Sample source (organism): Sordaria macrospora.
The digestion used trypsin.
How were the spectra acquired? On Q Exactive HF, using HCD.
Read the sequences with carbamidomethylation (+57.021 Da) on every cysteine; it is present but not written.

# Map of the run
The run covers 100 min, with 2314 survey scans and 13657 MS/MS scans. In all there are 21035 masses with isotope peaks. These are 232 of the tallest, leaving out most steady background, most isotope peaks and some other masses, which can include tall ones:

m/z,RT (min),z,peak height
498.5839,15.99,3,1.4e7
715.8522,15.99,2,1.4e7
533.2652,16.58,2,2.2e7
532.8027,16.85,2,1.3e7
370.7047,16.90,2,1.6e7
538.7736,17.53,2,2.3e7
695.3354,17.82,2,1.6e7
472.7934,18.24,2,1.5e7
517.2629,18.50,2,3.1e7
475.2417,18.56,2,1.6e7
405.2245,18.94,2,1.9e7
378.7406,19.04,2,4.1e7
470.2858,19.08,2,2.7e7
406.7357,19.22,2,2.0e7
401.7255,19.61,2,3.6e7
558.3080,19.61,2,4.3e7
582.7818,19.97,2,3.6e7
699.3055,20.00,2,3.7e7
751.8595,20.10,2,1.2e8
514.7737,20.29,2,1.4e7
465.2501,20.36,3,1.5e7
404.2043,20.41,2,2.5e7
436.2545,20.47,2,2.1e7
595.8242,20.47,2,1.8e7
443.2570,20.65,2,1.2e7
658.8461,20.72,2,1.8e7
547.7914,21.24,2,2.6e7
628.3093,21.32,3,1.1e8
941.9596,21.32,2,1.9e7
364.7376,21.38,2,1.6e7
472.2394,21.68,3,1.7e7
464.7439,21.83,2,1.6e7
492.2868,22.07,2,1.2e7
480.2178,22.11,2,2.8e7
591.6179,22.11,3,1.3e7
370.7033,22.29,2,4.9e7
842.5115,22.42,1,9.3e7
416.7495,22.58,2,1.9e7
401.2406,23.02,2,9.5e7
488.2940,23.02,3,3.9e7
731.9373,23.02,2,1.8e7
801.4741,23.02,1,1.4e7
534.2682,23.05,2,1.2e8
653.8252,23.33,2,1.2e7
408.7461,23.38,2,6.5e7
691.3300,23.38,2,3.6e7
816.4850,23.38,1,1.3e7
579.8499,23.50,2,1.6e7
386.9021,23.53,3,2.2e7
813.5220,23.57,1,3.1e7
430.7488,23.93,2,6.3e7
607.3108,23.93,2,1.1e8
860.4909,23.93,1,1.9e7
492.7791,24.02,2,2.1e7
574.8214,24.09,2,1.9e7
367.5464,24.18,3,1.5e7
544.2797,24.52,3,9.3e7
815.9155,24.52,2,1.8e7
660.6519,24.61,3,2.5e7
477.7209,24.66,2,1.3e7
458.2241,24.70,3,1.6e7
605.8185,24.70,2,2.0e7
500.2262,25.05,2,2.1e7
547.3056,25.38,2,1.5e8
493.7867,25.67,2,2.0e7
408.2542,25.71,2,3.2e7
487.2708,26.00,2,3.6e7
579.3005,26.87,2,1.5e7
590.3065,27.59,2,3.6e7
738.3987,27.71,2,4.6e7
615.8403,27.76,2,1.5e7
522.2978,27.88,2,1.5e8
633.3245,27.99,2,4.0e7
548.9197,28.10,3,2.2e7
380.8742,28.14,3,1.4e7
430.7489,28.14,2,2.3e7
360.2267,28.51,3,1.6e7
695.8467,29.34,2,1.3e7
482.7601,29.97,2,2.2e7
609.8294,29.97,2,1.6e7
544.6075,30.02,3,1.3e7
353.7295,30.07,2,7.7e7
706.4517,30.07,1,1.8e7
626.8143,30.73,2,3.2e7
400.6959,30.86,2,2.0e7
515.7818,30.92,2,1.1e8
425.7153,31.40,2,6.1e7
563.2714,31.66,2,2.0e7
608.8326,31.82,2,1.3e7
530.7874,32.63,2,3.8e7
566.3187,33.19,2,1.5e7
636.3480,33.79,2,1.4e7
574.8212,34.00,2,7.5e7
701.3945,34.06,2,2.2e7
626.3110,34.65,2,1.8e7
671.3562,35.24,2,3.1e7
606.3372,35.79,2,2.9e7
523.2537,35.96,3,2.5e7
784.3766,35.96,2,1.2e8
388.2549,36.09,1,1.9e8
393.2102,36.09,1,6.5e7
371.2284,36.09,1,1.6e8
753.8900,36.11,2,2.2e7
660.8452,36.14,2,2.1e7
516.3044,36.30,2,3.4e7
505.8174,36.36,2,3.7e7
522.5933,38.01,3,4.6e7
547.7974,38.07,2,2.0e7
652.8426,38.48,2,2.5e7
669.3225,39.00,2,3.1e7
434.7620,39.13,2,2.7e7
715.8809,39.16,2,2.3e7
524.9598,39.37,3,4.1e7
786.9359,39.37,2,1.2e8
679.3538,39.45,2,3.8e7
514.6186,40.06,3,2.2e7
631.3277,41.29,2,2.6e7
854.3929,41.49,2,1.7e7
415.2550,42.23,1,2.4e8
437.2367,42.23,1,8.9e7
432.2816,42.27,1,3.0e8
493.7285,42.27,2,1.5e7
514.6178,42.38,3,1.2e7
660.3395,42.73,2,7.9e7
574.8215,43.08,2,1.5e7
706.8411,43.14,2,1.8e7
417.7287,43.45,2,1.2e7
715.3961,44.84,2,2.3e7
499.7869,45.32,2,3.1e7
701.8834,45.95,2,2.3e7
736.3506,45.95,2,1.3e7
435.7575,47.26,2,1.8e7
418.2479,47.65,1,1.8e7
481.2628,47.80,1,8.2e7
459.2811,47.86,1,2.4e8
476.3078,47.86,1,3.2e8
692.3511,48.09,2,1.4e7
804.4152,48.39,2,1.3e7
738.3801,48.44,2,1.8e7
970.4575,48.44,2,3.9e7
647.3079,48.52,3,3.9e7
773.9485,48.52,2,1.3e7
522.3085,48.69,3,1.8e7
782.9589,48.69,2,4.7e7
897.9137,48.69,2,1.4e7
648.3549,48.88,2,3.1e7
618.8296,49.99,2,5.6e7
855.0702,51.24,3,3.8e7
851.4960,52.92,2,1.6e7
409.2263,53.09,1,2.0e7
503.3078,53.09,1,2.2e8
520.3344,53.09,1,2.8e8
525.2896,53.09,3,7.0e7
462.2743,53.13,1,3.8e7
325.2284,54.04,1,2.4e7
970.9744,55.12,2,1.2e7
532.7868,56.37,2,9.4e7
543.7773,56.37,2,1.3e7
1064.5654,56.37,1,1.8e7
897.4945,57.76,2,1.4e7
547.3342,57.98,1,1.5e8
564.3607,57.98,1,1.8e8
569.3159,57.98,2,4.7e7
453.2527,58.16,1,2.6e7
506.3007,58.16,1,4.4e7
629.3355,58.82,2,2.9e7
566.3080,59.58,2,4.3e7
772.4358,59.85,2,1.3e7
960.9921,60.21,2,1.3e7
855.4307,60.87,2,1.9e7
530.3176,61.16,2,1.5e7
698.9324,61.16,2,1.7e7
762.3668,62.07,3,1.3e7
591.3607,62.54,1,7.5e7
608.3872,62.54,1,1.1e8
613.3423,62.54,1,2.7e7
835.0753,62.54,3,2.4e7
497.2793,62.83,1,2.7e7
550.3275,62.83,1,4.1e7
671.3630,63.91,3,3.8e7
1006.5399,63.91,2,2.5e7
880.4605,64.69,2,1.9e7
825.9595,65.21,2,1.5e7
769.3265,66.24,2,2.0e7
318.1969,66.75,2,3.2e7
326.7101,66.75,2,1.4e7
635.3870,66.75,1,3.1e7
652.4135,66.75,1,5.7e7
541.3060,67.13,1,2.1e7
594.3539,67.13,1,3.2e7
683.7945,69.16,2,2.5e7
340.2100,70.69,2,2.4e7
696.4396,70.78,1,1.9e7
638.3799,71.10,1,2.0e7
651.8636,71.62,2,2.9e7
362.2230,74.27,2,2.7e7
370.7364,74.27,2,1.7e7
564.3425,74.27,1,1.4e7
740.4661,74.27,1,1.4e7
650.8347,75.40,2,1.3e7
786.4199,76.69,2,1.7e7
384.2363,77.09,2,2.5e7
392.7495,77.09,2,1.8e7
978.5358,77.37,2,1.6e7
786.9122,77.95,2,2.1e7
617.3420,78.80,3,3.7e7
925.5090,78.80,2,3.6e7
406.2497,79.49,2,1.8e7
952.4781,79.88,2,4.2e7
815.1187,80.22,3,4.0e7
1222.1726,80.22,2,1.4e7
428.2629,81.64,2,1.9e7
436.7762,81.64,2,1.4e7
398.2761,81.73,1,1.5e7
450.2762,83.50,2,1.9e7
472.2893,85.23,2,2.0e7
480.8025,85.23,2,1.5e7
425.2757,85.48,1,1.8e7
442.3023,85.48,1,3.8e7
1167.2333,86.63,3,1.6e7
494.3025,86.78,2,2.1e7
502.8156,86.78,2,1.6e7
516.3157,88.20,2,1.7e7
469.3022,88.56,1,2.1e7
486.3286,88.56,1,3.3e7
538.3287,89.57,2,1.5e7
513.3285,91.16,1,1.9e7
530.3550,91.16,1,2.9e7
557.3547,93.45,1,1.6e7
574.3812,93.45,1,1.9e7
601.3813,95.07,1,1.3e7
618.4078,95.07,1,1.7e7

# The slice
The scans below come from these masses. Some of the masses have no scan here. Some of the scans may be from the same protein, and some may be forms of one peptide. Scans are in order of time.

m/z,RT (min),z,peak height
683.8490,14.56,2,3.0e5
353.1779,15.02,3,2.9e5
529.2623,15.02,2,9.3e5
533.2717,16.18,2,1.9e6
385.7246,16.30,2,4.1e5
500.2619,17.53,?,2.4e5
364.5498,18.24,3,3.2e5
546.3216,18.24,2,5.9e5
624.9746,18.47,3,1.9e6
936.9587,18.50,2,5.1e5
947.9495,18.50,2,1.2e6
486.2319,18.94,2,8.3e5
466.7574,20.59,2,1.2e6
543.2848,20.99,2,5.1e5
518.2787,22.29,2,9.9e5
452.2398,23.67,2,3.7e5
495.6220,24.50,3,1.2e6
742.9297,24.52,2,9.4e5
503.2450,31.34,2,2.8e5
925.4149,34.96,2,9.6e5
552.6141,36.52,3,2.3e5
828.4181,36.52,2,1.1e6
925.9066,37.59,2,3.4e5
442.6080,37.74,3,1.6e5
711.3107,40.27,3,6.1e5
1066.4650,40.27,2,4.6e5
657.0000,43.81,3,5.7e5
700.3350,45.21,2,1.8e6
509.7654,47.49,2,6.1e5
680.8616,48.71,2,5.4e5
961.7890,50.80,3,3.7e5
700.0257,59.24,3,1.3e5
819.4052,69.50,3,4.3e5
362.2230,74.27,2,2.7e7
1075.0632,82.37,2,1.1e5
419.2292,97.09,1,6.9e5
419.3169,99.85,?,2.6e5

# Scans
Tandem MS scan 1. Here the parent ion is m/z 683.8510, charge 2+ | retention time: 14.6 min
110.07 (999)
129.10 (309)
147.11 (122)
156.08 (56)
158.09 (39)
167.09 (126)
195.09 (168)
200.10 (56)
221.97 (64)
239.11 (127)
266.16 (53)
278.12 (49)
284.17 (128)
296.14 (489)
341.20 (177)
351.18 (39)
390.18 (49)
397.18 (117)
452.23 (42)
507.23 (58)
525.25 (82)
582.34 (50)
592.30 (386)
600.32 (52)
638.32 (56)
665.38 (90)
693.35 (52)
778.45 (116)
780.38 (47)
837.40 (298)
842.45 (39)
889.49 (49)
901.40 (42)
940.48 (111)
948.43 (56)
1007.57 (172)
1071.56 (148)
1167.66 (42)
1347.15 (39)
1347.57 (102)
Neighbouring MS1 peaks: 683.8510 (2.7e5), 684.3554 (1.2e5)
Ion assignments:
y1 147.11
y2 284.17
y3 341.20
y5 582.34
y7 842.45
y9 1071.56
b3 296.14
b4 397.18
b5 525.25
b6 638.32
y1-H2O 129.10
y2-H2O 266.16
y4-NH3 452.23
y6-CH4SO 665.38
b3-H2O 278.12
b5-H2O 507.23
internal GH-CO 167.09
internal GH 195.09
internal HT 239.11
imm. H 110.07
Assignment: TGHTQLM(ox)LQGHK [confident]

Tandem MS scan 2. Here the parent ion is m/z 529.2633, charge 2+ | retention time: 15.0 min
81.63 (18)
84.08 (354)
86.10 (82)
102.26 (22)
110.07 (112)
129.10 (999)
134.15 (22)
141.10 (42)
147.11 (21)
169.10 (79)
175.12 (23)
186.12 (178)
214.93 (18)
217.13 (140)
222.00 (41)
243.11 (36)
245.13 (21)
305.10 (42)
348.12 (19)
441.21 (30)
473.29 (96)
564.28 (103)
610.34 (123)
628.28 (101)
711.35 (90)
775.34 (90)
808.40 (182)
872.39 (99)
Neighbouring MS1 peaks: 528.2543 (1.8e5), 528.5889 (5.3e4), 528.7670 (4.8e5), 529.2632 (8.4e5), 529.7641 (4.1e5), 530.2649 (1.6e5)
Ion assignments:
y1 147.11
y6 628.28
y7 775.34
y8 872.39
b2 186.12
y1-H2O 129.10
y6-CH4SO 564.28
y7-CH4SO 711.35
y8-CH4SO 808.40
b2-NH3 169.10
imm. K-NH3 84.08
Assignment: GKPFGM(ox)GGYK [fairly confident]

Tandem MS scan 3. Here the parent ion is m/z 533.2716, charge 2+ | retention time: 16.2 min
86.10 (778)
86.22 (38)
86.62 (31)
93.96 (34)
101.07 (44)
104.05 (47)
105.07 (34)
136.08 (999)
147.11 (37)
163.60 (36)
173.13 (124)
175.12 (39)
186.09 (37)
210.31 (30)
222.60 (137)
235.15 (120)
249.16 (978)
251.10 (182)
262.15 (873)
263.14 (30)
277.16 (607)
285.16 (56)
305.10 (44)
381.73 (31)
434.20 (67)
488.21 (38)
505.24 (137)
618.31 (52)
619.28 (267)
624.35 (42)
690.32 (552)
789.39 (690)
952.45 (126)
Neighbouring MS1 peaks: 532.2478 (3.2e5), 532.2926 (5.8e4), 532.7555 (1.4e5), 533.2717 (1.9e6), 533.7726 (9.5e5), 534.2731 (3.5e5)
Ion assignments:
y1 175.12
y2 262.15
y4 434.20
y5 505.24
y6 619.28
y7 690.32
y8 789.39
y9 952.45
b2 277.16
y5-NH3 488.21
a2 249.16
internal AN 186.09
internal YV-CO 235.15
internal YV 263.14
internal VAN 285.16
imm. L/I 86.10
imm. Y 136.08
Assignment: IYVANAGDSR [confident]

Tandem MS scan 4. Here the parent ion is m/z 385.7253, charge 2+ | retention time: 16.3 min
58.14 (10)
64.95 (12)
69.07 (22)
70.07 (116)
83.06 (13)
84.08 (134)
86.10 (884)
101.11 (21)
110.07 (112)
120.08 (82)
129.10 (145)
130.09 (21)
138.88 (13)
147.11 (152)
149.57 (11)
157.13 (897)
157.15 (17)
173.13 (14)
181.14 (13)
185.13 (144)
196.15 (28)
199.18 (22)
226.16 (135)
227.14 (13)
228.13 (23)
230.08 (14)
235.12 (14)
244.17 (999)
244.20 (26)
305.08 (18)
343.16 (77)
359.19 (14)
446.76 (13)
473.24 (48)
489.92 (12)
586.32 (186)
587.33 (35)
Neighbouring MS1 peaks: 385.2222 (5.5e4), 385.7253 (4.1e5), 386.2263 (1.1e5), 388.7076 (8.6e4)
Ion assignments:
y1 147.11
y2 244.17
y3 359.19
y4 473.24
y5 586.32
b2 185.13
y1-H2O 129.10
y1-NH3 130.09
y2-H2O 226.16
y2-NH3 227.14
a2 157.13
internal LN 228.13
internal ND 230.08
internal LND 343.16
imm. P 70.07
imm. K-NH3 84.08
imm. L/I 86.10
imm. K 101.11
Assignment: AILNDPK [confident]

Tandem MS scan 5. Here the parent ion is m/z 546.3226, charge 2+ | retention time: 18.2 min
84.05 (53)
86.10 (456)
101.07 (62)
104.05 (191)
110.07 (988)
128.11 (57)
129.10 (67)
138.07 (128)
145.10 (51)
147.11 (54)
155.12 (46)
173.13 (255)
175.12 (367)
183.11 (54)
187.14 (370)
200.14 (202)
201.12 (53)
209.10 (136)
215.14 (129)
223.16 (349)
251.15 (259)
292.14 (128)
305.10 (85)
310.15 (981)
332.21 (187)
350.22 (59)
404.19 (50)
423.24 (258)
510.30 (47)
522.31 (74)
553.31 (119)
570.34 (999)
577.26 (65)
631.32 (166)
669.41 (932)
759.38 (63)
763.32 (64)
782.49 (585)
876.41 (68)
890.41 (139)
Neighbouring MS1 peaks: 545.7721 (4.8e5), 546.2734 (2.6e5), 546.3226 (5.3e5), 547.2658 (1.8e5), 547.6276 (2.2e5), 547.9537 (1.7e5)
Ion assignments:
y1 175.12
y5 570.34
y6 669.41
y7 782.49
b3 310.15
b4 423.24
b5 522.31
y5-NH3 553.31
b3-H2O 292.14
a2 145.10
internal AH 209.10
internal HI-CO 223.16
internal HI 251.15
internal HIV 350.22
imm. Q-NH3 84.05
imm. L/I 86.10
imm. Q 101.07
imm. H 110.07
Assignment: TAHIVPGQLR [fairly confident]

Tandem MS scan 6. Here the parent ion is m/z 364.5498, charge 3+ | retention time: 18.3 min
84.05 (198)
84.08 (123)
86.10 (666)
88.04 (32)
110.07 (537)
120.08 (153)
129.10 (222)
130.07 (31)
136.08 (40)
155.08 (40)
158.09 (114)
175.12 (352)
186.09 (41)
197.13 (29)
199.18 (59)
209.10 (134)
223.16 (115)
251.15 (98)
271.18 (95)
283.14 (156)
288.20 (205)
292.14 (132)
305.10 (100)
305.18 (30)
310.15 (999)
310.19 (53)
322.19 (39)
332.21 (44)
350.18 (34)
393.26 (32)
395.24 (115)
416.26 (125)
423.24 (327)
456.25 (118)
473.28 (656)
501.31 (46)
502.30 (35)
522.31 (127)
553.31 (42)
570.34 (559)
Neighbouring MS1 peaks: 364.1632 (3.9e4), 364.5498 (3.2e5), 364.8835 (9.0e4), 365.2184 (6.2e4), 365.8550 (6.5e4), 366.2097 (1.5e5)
Same neutral mass as scan 5, in a different charge state and at about the same time. Shared peaks include scan 5's b3, b4, b5, y1 and y5.
Ion assignments:
y1 175.12
y2 288.20
y3 416.26
y4 473.28
y5 570.34
b3 310.15
b4 423.24
b5 522.31
y1-NH3 158.09
y2-NH3 271.18
y4-NH3 456.25
y5-NH3 553.31
b2-H2O 155.08
b3-H2O 292.14
a4 395.24
internal GQ 186.09
internal VP 197.13
internal AH 209.10
internal HI-CO 223.16
internal HI 251.15
internal PGQ 283.14
internal AHI 322.19
imm. Q-NH3 84.05
imm. L/I 86.10
imm. H 110.07
Assignment: TAHIVPGQLR [confident]

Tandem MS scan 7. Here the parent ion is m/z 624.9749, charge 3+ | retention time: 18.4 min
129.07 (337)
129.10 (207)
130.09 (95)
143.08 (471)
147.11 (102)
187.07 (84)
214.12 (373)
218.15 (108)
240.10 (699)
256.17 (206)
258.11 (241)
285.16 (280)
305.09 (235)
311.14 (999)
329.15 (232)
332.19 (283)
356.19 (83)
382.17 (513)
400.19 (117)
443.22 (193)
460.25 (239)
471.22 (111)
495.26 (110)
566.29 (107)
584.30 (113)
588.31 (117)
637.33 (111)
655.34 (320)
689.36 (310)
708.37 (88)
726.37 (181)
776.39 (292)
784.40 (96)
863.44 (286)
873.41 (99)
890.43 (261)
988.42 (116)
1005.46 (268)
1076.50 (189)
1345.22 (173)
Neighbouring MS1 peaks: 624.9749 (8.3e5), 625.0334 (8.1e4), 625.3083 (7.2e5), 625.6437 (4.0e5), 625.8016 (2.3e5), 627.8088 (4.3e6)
Ion assignments:
y1 147.11
y2 218.15
y3 332.19
y4 460.25
y5 588.31
y6 689.36
y7 776.39
y8 890.43
y9 1005.46
y10 1076.50
b2 258.11
b3 329.15
b4 400.19
b6 584.30
b7 655.34
b8 726.37
y1-H2O 129.10
y1-NH3 130.09
y4-NH3 443.22
y8-NH3 873.41
y9-NH3 988.42
y18-H2O++ 863.44
b2-H2O 240.10
b3-H2O 311.14
b4-H2O 382.17
b5-H2O 495.26
b6-H2O 566.29
b7-H2O 637.33
b8-H2O 708.37
internal AA 143.08
internal AD 187.07
internal AAA 214.12
internal AAI 256.17
internal AAAA 285.16
Assignment: EQAAIAAAAADNSTQQNAK [confident]

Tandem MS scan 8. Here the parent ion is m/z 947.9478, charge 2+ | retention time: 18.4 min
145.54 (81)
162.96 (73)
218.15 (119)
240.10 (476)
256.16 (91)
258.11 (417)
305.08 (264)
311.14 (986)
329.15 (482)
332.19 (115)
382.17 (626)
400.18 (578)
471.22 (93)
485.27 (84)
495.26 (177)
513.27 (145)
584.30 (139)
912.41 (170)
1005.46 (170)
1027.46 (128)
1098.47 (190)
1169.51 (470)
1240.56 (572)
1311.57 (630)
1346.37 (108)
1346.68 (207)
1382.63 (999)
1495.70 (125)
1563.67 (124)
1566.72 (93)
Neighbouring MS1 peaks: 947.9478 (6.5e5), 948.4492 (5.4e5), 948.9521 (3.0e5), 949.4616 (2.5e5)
Against scan 7, the neutral mass is about 21.98 Da heavier. The peaks in common include scan 7's b2, b3, b4, b6, y2 and y3. Moved by the same mass: that scan's y9 to 1027.46, y10 to 1098.47.
Ion assignments:
y2 218.15
y3 332.19
y9 1027.46
y10 1098.47
y11 1169.51
y12 1240.56
y13 1311.57
y14 1382.63
y15 1495.70
y16 1566.72
b2 258.11
b3 329.15
b4 400.18
b5 513.27
b6 584.30
b11 1005.46
b16 1563.67
b2-H2O 240.10
b3-H2O 311.14
b4-H2O 382.17
b5-H2O 495.26
a5 485.27
internal AAI 256.16
Assignment: EQAAIAAAAADNSTQQNAK with a sodium ion in place of a proton (+21.982 Da); the site is not settled [fairly confident]

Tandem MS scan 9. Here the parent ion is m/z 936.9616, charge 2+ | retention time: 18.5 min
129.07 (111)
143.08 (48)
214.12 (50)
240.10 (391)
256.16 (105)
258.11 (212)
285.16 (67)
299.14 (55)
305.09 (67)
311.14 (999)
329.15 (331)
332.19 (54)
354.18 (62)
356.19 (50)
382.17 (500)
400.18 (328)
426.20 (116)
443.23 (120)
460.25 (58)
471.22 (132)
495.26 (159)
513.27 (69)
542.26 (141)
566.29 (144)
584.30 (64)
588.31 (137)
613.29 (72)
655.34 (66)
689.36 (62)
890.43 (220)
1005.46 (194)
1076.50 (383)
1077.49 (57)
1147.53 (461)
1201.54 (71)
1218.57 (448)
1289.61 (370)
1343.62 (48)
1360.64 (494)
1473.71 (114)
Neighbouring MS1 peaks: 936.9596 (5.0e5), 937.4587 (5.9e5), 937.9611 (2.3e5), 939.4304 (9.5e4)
Same neutral mass as scan 7, at another charge and at about the same time. Recurring here: that scan's b7, y3, y4, y5, y6, y8, y9 and y10.
Ion assignments:
y3 332.19
y4 460.25
y5 588.31
y6 689.36
y8 890.43
y9 1005.46
y10 1076.50
y11 1147.53
y12 1218.57
y13 1289.61
y14 1360.64
y15 1473.71
b2 258.11
b3 329.15
b4 400.18
b5 513.27
b6 584.30
b7 655.34
y4-NH3 443.23
y12-NH3 1201.54
y14-NH3 1343.62
b2-H2O 240.10
b3-H2O 311.14
b4-H2O 382.17
b5-H2O 495.26
b6-H2O 566.29
internal AA 143.08
internal AAA 214.12
internal AAI 256.16
internal AAAA 285.16
Assignment: EQAAIAAAAADNSTQQNAK [confident]

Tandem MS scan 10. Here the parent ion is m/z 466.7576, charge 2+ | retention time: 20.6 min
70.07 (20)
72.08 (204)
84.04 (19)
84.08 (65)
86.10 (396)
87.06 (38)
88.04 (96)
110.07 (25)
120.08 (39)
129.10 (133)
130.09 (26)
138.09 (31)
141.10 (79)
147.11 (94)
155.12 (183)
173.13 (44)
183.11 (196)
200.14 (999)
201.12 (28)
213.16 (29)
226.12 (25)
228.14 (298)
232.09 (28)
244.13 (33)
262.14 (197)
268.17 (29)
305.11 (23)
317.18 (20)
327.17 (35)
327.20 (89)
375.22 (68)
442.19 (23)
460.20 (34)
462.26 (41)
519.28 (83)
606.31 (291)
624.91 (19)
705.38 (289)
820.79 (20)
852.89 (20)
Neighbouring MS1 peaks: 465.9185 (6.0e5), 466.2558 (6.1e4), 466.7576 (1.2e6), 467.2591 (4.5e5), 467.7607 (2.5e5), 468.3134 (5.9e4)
Ion assignments:
y1 147.11
y2 262.14
y3 375.22
y4 462.26
y5 519.28
y6 606.31
y7 705.38
b2 228.14
b3 327.20
y1-H2O 129.10
y1-NH3 130.09
y2-H2O 244.13
a1 87.06
a2 200.14
internal SL-CO 173.13
internal SL-H2O 183.11
internal SL 201.12
internal LV 213.16
internal SGS 232.09
imm. V 72.08
imm. K-NH3 84.08
imm. L/I 86.10
imm. D 88.04
Assignment: NLVSGSLDK [confident]

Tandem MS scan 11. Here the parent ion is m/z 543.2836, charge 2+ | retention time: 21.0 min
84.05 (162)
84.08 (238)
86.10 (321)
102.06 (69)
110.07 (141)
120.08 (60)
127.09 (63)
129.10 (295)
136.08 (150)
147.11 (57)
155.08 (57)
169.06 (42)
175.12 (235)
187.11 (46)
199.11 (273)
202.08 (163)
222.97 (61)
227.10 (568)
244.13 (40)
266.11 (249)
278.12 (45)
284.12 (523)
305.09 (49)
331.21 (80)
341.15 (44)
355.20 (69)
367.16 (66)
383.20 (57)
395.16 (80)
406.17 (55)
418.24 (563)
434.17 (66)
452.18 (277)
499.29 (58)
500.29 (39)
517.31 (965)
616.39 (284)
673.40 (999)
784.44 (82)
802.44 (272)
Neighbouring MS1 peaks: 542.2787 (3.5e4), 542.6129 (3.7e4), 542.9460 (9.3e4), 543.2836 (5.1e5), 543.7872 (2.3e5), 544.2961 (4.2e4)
Ion assignments:
y1 175.12
y3 331.21
y4 418.24
y5 517.31
y7 673.40
y8 802.44
b3 284.12
y5-H2O 499.29
y5-NH3 500.29
b2-H2O 169.06
b3-H2O 266.11
b4-H2O 395.16
b5-H2O 452.18
a1 102.06
internal GP-CO 127.09
internal GP 155.08
internal VS 187.11
internal PE-CO 199.11
internal PE 227.10
internal VSG 244.13
internal GPEG 341.15
imm. E-H2O 84.05
Assignment: EGPEGVVSGVR [confident]

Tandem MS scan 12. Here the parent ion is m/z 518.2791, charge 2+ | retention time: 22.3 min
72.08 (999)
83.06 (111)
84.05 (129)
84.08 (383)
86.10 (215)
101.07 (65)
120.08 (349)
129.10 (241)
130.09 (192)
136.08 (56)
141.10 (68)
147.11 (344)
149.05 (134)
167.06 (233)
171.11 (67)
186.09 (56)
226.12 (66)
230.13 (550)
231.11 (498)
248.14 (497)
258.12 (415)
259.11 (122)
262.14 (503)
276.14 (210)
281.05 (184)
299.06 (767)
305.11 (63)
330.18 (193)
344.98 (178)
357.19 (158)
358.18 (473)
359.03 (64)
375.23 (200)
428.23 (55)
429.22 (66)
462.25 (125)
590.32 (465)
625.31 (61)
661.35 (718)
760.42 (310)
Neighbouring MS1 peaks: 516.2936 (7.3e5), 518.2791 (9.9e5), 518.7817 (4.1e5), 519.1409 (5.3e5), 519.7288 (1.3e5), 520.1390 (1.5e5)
Ion assignments:
y1 147.11
y2 262.14
y3 375.23
y4 462.25
y6 590.32
y7 661.35
y8 760.42
b2 276.14
y1-H2O 129.10
y1-NH3 130.09
b2-H2O 258.12
b2-NH3 259.11
b3-H2O 357.19
b3-NH3 358.18
b4-H2O 428.23
b4-NH3 429.22
a1 101.07
a2 248.14
internal VA 171.11
imm. V 72.08
imm. Q-NH3 84.05
imm. K-NH3 84.08
imm. L/I 86.10
imm. F 120.08
Assignment: QFVAAGSLDK [confident]

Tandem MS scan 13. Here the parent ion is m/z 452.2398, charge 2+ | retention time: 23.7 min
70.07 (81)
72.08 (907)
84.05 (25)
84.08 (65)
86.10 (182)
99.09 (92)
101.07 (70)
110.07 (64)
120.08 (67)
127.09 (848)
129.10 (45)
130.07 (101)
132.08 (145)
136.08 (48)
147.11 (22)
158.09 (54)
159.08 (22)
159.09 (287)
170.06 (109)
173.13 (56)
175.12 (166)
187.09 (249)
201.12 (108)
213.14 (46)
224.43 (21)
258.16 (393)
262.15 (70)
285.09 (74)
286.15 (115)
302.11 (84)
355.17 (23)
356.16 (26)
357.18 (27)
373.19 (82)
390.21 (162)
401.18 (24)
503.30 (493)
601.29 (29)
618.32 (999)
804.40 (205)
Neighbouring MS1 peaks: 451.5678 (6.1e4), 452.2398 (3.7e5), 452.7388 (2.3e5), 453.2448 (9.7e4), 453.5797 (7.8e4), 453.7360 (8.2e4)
Ion assignments:
y1 175.12
y2 262.15
y3 390.21
y4 503.30
y5 618.32
y6 804.40
b2 286.15
b3 401.18
y1-NH3 158.09
y5-NH3 601.29
a2 258.16
a3 373.19
internal WD 302.11
internal DIQ 357.18
imm. V 72.08
imm. Q-NH3 84.05
imm. L/I 86.10
imm. Q 101.07
imm. W 159.09
Assignment: VWDIQSR [confident]

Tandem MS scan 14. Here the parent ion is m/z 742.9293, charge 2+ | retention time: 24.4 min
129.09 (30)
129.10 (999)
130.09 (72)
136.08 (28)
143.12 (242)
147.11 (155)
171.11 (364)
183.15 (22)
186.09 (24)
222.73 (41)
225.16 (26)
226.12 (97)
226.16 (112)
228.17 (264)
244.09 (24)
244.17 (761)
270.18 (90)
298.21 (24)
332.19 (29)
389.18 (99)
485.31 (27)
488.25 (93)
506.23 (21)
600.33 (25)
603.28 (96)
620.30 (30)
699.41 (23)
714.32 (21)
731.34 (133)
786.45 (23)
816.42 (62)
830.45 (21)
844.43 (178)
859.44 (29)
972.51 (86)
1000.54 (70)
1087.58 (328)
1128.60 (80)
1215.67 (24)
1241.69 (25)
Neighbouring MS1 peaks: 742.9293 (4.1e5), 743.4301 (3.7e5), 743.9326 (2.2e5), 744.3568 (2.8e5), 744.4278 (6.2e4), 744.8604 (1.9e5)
Ion assignments:
y1 147.11
y2 244.17
y4 485.31
y5 600.33
y6 699.41
y9 1087.58
y10 1215.67
b2 171.11
b3 270.18
b7 786.45
b9 1000.54
b10 1128.60
b11 1241.69
y1-H2O 129.10
y1-NH3 130.09
y2-H2O 226.16
y8-H2O 972.51
a2 143.12
internal PQ 226.12
internal VK 228.17
internal DQ 244.09
internal PQY 389.18
internal PQYV 488.25
internal QYVD 506.23
internal PQYVD 603.28
imm. Y 136.08
Assignment: AVVKPQYVDQIPK [confident]

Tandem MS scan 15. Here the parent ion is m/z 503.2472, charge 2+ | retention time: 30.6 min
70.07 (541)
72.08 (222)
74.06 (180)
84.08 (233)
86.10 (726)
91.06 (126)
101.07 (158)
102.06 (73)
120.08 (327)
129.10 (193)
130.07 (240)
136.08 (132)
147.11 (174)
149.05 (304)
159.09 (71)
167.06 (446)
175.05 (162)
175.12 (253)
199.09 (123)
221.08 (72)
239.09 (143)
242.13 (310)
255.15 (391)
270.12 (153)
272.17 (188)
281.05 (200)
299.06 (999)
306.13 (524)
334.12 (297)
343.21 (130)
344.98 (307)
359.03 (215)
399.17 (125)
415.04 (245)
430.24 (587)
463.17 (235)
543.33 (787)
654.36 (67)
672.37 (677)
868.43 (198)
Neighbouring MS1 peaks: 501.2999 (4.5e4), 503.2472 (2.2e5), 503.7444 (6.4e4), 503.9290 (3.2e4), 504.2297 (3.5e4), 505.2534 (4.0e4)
Ion assignments:
y1 175.12
y2 272.17
y3 343.21
y4 430.24
y5 543.33
y6 672.37
b2 334.12
b3 463.17
y2-NH3 255.15
y6-H2O 654.36
b2-CH4SO 270.12
b3-CH4SO 399.17
a2 306.13
imm. P 70.07
imm. L/I 86.10
imm. E 102.06
imm. W 159.09
Assignment: M(ox)WELSAPR [confident]

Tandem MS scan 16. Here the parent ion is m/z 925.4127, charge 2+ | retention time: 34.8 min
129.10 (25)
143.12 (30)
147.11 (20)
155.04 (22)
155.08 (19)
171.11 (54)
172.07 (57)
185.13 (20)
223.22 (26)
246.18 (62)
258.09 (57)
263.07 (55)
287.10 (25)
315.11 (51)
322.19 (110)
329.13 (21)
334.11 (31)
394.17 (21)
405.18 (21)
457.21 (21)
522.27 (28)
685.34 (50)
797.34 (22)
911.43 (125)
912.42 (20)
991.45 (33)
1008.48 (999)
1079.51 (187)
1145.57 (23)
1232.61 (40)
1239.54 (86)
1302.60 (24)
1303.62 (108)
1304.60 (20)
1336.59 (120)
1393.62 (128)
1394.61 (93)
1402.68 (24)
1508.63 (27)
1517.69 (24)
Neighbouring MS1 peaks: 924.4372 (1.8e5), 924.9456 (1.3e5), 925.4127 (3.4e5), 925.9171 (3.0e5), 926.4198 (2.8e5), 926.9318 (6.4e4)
Ion assignments:
y2 322.19
y4 522.27
y5 685.34
y7 911.43
y8 1008.48
y9 1079.51
y10 1239.54
y11 1336.59
y12 1393.62
y13 1508.63
b2 171.11
b5 457.21
y6-NH3 797.34
y8-NH3 991.45
a2 143.12
internal GP 155.08
internal NG 172.07
internal PC 258.09
internal NGD 287.10
internal GPC 315.11
internal PCA 329.13
Assignment: VANGDGPCAPPEYAEFR [confident]

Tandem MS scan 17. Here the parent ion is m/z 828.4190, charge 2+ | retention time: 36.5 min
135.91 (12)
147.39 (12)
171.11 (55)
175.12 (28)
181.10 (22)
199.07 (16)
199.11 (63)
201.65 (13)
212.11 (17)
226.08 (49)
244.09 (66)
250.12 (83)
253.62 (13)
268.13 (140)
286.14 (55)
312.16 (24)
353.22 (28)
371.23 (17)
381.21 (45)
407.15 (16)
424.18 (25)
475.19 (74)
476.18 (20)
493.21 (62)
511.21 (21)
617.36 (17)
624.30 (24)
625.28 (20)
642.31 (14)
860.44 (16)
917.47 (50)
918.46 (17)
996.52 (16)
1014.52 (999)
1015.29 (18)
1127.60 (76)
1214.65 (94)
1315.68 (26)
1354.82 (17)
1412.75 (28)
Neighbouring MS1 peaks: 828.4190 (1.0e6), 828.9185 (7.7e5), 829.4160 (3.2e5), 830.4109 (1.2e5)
Ion assignments:
y1 175.12
y5 617.36
y8 860.44
y9 917.47
y10 1014.52
y11 1127.60
y12 1214.65
y13 1315.68
y14 1412.75
b2 244.09
b6 642.31
y10-H2O 996.52
b2-H2O 226.08
b4-H2O 424.18
b5-H2O 511.21
b6-H2O 624.30
b6-NH3 625.28
internal PT-CO 171.11
internal PT-H2O 181.10
internal PT 199.11
internal PTS-H2O 268.13
internal PTS 286.14
Assignment: ENPTSLPGGGELTVER [confident]

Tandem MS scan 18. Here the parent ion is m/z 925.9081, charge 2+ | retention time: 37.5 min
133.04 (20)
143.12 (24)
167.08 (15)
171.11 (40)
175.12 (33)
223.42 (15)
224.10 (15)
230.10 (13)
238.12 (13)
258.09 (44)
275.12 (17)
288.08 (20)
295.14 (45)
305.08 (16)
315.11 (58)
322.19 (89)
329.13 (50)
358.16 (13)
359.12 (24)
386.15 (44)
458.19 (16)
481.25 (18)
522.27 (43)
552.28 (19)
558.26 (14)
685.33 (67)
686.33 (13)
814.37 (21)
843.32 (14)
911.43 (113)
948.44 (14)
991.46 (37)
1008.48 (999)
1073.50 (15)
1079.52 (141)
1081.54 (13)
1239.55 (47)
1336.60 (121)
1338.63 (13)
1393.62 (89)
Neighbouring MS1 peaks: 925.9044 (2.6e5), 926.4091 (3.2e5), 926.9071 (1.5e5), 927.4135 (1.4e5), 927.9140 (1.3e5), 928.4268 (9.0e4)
Against scan 16, the neutral mass is about 0.99 Da heavier. The peaks in common include scan 16's y4, y5, y7, y8, y9, y10, y11 and y12. Shifted by that mass: that scan's b5 to 458.19.
Ion assignments:
y1 175.12
y2 322.19
y4 522.27
y5 685.33
y6 814.37
y7 911.43
y8 1008.48
y9 1079.52
y10 1239.55
y11 1336.60
y12 1393.62
b2 171.11
b5 458.19
b9 843.32
y8-NH3 991.46
a2 143.12
internal PC-CO 230.10
internal PC 258.09
internal N(deam)GD 288.08
internal GPC 315.11
internal PCA 329.13
internal AN(deam)GD 359.12
internal GPCA 386.15
internal PPEYA 558.26
imm. C(cam) 133.04
Assignment: VAN(deam)GDGPCAPPEYAEFR [fairly confident]

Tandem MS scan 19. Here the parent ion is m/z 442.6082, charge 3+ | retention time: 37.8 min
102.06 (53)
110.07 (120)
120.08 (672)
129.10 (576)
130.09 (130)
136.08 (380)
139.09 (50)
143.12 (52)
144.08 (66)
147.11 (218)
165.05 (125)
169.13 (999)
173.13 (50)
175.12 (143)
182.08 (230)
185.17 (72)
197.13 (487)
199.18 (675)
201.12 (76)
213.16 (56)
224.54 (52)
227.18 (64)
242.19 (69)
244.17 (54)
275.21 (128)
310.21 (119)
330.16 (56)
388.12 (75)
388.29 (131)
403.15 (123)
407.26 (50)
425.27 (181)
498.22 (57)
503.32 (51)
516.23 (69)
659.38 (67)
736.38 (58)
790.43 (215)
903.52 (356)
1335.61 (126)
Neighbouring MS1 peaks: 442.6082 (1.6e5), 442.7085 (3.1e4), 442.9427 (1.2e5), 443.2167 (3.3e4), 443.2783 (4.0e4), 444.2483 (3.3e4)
Ion assignments:
y1 147.11
y2 275.21
y3 388.29
y4 503.32
y7 790.43
y8 903.52
b2 227.18
y1-H2O 129.10
y1-NH3 130.09
a2 199.18
internal LPV 310.21
internal SAED 403.15
imm. E 102.06
Assignment: LLPVLSAEDLKK [confident]

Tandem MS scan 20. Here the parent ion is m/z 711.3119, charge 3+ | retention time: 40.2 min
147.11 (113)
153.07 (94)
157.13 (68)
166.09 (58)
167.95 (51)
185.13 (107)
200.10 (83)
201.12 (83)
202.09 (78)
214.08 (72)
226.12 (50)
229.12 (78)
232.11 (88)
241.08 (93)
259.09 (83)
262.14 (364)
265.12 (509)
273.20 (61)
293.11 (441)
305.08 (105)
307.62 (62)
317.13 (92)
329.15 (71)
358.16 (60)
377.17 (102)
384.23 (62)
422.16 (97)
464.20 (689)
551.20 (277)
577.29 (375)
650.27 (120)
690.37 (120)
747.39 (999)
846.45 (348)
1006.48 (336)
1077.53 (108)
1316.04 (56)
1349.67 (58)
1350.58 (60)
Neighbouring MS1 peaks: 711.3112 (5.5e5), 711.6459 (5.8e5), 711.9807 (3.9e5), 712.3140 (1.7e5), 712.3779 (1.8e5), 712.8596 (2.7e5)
Ion assignments:
y1 147.11
y2 262.14
y3 377.17
y4 464.20
y5 577.29
y6 690.37
y7 747.39
y8 846.45
y9 1006.48
y10 1077.53
b2 293.11
b3 422.16
b4 551.20
b5 650.27
a2 265.12
internal IS 201.12
internal EV 229.12
internal EE-H2O 241.08
internal EE 259.09
internal CVG 317.13
internal EEV 358.16
Assignment: YEEEVSGCTACVGLISDDK [confident]

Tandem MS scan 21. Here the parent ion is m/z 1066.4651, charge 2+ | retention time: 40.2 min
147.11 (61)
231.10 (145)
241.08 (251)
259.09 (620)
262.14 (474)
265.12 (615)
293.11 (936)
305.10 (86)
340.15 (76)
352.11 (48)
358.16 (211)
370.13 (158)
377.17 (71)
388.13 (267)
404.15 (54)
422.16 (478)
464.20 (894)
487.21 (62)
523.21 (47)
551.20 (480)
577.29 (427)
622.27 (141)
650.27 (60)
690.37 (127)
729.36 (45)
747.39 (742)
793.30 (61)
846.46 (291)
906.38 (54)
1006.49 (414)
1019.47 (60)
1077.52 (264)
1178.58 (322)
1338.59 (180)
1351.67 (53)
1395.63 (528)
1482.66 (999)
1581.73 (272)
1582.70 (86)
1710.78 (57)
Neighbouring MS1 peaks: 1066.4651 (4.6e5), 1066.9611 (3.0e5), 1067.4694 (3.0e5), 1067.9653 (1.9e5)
Same neutral mass as scan 20, at another charge and at about the same time. Shared peaks include that scan's y3, y4, y5, y6, y7, y8, y9 and y10.
Ion assignments:
y1 147.11
y2 262.14
y3 377.17
y4 464.20
y5 577.29
y6 690.37
y7 747.39
y8 846.46
y9 1006.49
y10 1077.52
y11 1178.58
y12 1338.59
y13 1395.63
y14 1482.66
y15 1581.73
y16 1710.78
b2 293.11
b3 422.16
b4 551.20
b5 650.27
b3-H2O 404.15
a2 265.12
a4 523.21
a5 622.27
internal EE-CO 231.10
internal EE-H2O 241.08
internal EE 259.09
internal EEV-H2O 340.15
internal EEV 358.16
internal EEEV 487.21
Assignment: YEEEVSGCTACVGLISDDK [confident]

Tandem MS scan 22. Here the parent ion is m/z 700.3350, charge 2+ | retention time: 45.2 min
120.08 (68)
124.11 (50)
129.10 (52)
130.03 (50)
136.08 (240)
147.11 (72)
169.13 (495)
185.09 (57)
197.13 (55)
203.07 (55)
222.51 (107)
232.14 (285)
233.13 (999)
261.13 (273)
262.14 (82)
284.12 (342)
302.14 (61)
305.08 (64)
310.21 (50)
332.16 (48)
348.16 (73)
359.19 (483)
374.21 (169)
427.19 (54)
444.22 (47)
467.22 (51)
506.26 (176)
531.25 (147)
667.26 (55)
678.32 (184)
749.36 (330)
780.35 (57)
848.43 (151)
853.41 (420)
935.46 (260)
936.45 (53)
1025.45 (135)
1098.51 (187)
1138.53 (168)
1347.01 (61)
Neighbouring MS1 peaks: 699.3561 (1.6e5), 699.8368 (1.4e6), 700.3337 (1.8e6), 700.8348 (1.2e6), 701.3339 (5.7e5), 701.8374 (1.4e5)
Ion assignments:
y2 232.14
y4 444.22
y5 531.25
y6 678.32
y7 749.36
y8 848.43
y9 935.46
y10 1098.51
b2 203.07
b3 302.14
y4-NH3 427.19
b3-H2O 284.12
internal FSP 332.16
imm. F 120.08
imm. Y 136.08
Assignment: DSVYSVAFSPDGR [confident]

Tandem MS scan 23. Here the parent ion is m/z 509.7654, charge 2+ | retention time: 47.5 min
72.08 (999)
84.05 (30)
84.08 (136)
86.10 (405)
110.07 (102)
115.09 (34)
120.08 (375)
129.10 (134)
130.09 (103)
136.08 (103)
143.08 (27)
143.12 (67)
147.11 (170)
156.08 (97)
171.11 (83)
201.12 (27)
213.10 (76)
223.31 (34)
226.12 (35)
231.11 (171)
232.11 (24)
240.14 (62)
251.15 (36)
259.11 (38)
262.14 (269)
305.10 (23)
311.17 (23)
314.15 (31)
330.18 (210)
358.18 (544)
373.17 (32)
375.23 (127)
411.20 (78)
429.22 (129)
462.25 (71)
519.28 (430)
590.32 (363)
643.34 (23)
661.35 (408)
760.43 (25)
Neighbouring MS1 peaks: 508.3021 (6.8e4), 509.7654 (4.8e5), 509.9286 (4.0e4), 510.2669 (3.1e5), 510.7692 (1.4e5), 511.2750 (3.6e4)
Compared with scan 12, this peptide measures about 17.03 Da lighter. Recurring here: that scan's y1, y2, y3, y4, y6 and y7. Shifted by that mass: that scan's b2 to 259.11.
Ion assignments:
y1 147.11
y2 262.14
y3 375.23
y4 462.25
y5 519.28
y6 590.32
y7 661.35
b2 259.11
b3 358.18
b4 429.22
y1-H2O 129.10
y1-NH3 130.09
y7-H2O 643.34
a1 84.05
a2 231.11
a3 330.18
internal AA-CO 115.09
internal AA 143.08
internal VA-CO 143.12
internal VA 171.11
internal SL 201.12
internal GSLD 373.17
imm. V 72.08
imm. K-NH3 84.08
imm. L/I 86.10
imm. F 120.08
Assignment: (pyro)-QFVAAGSLDK [confident]

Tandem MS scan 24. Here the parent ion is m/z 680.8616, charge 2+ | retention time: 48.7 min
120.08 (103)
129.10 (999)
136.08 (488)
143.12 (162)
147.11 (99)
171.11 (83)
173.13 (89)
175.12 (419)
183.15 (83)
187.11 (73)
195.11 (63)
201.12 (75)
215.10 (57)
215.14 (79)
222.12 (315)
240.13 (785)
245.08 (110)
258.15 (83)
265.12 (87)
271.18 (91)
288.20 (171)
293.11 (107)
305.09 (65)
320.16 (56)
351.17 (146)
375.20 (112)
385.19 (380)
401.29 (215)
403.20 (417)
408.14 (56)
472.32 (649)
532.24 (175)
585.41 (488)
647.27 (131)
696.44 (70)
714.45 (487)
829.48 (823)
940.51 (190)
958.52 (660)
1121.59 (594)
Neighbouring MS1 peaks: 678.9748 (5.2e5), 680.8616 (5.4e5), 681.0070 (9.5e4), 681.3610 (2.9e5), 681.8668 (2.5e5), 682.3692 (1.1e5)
Ion assignments:
y1 175.12
y2 288.20
y3 401.29
y4 472.32
y5 585.41
y6 714.45
y7 829.48
y8 958.52
y9 1121.59
b2 240.13
b3 403.20
b4 532.24
b5 647.27
y2-NH3 271.18
y6-H2O 696.44
y8-H2O 940.51
b2-H2O 222.12
b3-H2O 385.19
a3 375.20
internal ED 245.08
internal YE-CO 265.12
internal YE 293.11
internal YED 408.14
imm. Y 136.08
Assignment: (pyro)-QKYEDEIALLR [confident]

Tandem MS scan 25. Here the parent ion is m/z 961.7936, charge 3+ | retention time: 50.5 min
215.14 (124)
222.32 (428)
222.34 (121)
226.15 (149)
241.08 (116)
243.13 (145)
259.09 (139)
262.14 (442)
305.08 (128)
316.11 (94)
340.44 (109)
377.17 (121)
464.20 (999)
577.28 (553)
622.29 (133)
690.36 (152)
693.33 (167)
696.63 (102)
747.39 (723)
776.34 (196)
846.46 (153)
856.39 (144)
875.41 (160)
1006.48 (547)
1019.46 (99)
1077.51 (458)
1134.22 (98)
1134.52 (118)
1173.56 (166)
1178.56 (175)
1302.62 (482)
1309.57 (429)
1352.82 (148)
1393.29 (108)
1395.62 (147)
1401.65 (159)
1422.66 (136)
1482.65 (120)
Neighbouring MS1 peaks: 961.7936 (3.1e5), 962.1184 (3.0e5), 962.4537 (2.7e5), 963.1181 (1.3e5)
Against scan 21, this peptide measures about 751.44 Da heavier. Recurring here: scan 21's y6, y7, y8, y9, y10, y11, y13 and y14. Moved by the same mass: scan 21's b4 to 1302.62 (b11 here).
Ion assignments:
y2 262.14
y3 377.17
y4 464.20
y5 577.28
y6 690.36
y7 747.39
y8 846.46
y9 1006.48
y10 1077.51
y11 1178.56
y13 1395.62
y14 1482.65
b10 1173.56
b11 1302.62
b18++ 1019.46
internal PK 226.15
internal EE-H2O 241.08
internal EE 259.09
Assignment: AILNDPKYEEEVSGCTACVGLISDDK [confident]

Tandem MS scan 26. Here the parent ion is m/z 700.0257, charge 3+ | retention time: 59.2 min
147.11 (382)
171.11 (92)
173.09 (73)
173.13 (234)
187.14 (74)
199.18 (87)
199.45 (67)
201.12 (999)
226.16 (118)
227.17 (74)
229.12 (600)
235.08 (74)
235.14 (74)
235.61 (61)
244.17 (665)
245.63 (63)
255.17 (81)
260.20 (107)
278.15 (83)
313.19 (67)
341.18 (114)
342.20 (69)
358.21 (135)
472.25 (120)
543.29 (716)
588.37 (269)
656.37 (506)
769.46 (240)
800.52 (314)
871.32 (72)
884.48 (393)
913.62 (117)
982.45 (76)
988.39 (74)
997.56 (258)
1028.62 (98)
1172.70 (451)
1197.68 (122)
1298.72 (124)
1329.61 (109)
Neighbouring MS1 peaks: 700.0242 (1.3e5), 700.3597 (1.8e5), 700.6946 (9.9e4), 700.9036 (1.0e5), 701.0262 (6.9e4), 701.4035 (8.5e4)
Ion assignments:
y1 147.11
y2 244.17
y3 358.21
y4 472.25
y5 543.29
y6 656.37
y7 769.46
y8 884.48
y9 997.56
y11 1197.68
y12 1298.72
b2 201.12
b12 1329.61
y2-H2O 226.16
y3-NH3 341.18
a2 173.13
internal LL-CO 199.18
internal LL 227.17
internal LD 229.12
internal SM(ox) 235.08
internal LDL 342.20
Assignment: ISM(ox)EDAHTTVLDLLANNPK [confident]

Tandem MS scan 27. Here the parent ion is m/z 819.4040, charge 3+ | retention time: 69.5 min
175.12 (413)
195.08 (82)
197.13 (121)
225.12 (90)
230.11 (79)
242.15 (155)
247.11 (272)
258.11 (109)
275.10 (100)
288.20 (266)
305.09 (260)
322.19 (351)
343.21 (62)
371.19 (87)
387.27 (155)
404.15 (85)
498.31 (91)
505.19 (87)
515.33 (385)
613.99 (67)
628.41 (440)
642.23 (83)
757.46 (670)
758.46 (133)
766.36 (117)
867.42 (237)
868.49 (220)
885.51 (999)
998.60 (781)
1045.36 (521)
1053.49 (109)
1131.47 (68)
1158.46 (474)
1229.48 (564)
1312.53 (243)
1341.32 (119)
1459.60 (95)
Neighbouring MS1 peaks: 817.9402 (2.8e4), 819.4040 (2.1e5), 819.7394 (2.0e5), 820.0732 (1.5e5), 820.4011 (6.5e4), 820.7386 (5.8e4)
Ion assignments:
y1 175.12
y2 288.20
y3 387.27
y4 515.33
y5 628.41
y6 757.46
y7 885.51
y8 998.60
b2 275.10
b3 404.15
b4 505.19
b8 1045.36
b9 1158.46
b10 1229.48
y4-NH3 498.31
y7-NH3 868.49
b11-H2O 1312.53
a2 247.11
internal TQ 230.11
internal QL 242.15
internal QE 258.11
internal LQE 371.19
Assignment: (pyro)-QYETCQHDLATQLQELQVIR [confident]

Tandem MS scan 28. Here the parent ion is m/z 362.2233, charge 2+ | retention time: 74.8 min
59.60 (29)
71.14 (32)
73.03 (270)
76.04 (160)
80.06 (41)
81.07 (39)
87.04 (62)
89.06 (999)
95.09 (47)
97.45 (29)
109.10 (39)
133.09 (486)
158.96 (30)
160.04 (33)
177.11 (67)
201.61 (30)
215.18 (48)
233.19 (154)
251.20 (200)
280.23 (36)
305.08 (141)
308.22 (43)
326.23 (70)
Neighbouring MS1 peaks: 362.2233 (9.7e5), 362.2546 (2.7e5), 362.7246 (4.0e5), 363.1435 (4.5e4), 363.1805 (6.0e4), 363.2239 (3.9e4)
Ion assignments: no assignments
Assignment: not identified

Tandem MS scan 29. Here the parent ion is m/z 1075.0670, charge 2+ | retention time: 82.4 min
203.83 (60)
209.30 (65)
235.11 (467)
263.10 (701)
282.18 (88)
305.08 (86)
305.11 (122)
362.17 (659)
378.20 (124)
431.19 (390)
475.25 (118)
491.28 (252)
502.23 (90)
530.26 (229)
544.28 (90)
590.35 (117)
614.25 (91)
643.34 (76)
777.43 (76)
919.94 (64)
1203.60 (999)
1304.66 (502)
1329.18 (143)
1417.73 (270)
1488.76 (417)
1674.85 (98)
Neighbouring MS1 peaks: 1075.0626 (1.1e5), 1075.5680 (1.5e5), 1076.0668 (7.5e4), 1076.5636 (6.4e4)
Ion assignments:
y4 378.20
y5 491.28
y6 590.35
y11 1203.60
y12 1304.66
y13 1417.73
y14 1488.76
y16 1674.85
b2 263.10
b3 362.17
b4 475.25
b5-H2O 544.28
b6-H2O 643.34
a2 235.11
internal PDSQW 614.25
Assignment: DFVLSVALTPDSQWVLSGSK [confident]

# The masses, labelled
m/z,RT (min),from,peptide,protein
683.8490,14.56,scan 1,TGHTQLM(ox)LQGHK,Transcriptional repressor Tup1 N-terminal domain-containing protein (A0A8S8ZQ94)
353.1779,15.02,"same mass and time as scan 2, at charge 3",GKPFGM(ox)GGYK,Protein phosphatase 2C homolog 2 (A0A8S8ZGC1)
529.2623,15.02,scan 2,GKPFGM(ox)GGYK,Protein phosphatase 2C homolog 2 (A0A8S8ZGC1)
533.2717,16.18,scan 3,IYVANAGDSR,Protein phosphatase 2C homolog 2 (A0A8S8ZGC1)
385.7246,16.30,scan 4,AILNDPK,Protein phosphatase 2C homolog 2 (A0A8S8ZGC1)
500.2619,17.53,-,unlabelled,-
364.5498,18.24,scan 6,TAHIVPGQLR,AB hydrolase-1 domain-containing protein (A0A8S8ZJ94)
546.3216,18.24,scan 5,TAHIVPGQLR,AB hydrolase-1 domain-containing protein (A0A8S8ZJ94)
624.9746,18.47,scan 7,EQAAIAAAAADNSTQQNAK,Protein phosphatase 2C homolog 2 (A0A8S8ZGC1)
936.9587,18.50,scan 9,EQAAIAAAAADNSTQQNAK,Protein phosphatase 2C homolog 2 (A0A8S8ZGC1)
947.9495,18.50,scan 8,EQAAIAAAAADNSTQQNAK with a sodium ion in place of a proton (+21.982 Da); the site is not settled,Protein phosphatase 2C homolog 2 (A0A8S8ZGC1)
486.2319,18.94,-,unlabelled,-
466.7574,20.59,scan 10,NLVSGSLDK,Transcriptional repressor Tup1 N-terminal domain-containing protein (A0A8S8ZQ94)
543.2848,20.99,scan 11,EGPEGVVSGVR,FAD dependent oxidoreductase domain-containing protein (A0A8S8ZLA0)
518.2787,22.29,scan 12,QFVAAGSLDK,Transcriptional repressor Tup1 N-terminal domain-containing protein (A0A8S8ZQ94)
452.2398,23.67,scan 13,VWDIQSR,Transcriptional repressor Tup1 N-terminal domain-containing protein (A0A8S8ZQ94)
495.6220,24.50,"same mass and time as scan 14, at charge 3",AVVKPQYVDQIPK,ABC transporter domain-containing protein (A0A8S8ZVH1)
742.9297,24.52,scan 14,AVVKPQYVDQIPK,ABC transporter domain-containing protein (A0A8S8ZVH1)
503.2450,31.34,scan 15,M(ox)WELSAPR,Transcriptional repressor Tup1 N-terminal domain-containing protein (A0A8S8ZQ94)
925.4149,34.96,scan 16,VANGDGPCAPPEYAEFR,Protein phosphatase 2C homolog 2 (A0A8S8ZGC1)
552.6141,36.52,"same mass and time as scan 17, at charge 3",ENPTSLPGGGELTVER,AB hydrolase-1 domain-containing protein (A0A8S8ZJ94)
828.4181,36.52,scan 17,ENPTSLPGGGELTVER,AB hydrolase-1 domain-containing protein (A0A8S8ZJ94)
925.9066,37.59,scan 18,VAN(deam)GDGPCAPPEYAEFR,Protein phosphatase 2C homolog 2 (A0A8S8ZGC1)
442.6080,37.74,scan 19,LLPVLSAEDLKK,FAD dependent oxidoreductase domain-containing protein (A0A8S8ZLA0)
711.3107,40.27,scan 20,YEEEVSGCTACVGLISDDK,Protein phosphatase 2C homolog 2 (A0A8S8ZGC1)
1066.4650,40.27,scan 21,YEEEVSGCTACVGLISDDK,Protein phosphatase 2C homolog 2 (A0A8S8ZGC1)
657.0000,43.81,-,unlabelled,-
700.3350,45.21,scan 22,DSVYSVAFSPDGR,Transcriptional repressor Tup1 N-terminal domain-containing protein (A0A8S8ZQ94)
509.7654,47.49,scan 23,(pyro)-QFVAAGSLDK,Transcriptional repressor Tup1 N-terminal domain-containing protein (A0A8S8ZQ94)
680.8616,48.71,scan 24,(pyro)-QKYEDEIALLR,Transcriptional repressor Tup1 N-terminal domain-containing protein (A0A8S8ZQ94)
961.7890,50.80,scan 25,AILNDPKYEEEVSGCTACVGLISDDK,Protein phosphatase 2C homolog 2 (A0A8S8ZGC1)
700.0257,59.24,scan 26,ISM(ox)EDAHTTVLDLLANNPK,Protein phosphatase 2C homolog 2 (A0A8S8ZGC1)
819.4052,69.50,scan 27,(pyro)-QYETCQHDLATQLQELQVIR,Transcriptional repressor Tup1 N-terminal domain-containing protein (A0A8S8ZQ94)
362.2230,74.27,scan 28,"probably a PEG-type polymer or detergent, in a series with steps of C2H4O",-
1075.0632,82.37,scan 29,DFVLSVALTPDSQWVLSGSK,Transcriptional repressor Tup1 N-terminal domain-containing protein (A0A8S8ZQ94)
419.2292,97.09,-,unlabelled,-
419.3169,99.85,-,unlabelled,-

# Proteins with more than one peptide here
- Scans 1, 10, 12, 13, 15, 22, 23, 24, 27 and 29: 9 peptides of Transcriptional repressor Tup1 N-terminal domain-containing protein (SMACR_07111, A0A8S8ZQ94). These scans cover residues 37-56, 71-81, 373-379, 443-452, 475-496, 500-507, 529-548 and 559-570 of its 607 residues.
- Scans 2, 3, 4, 7, 8, 9, 16, 18, 20, 21, 25 and 26: 8 peptides of Protein phosphatase 2C homolog 2 (SMACR_06516, A0A8S8ZGC1). These scans cover residues 34-52, 112-147, 312-328, 352-361 and 421-439 of its 449 residues.
- Scans 5, 6 and 17: 2 peptides of AB hydrolase-1 domain-containing protein (SMACR_00373, A0A8S8ZJ94). These scans cover residues 16-25 and 245-260 of its 484 residues.
- Scans 11 and 19: 2 peptides of FAD dependent oxidoreductase domain-containing protein (SMACR_05463, A0A8S8ZLA0). These scans cover residues 154-165 and 223-233 of its 461 residues.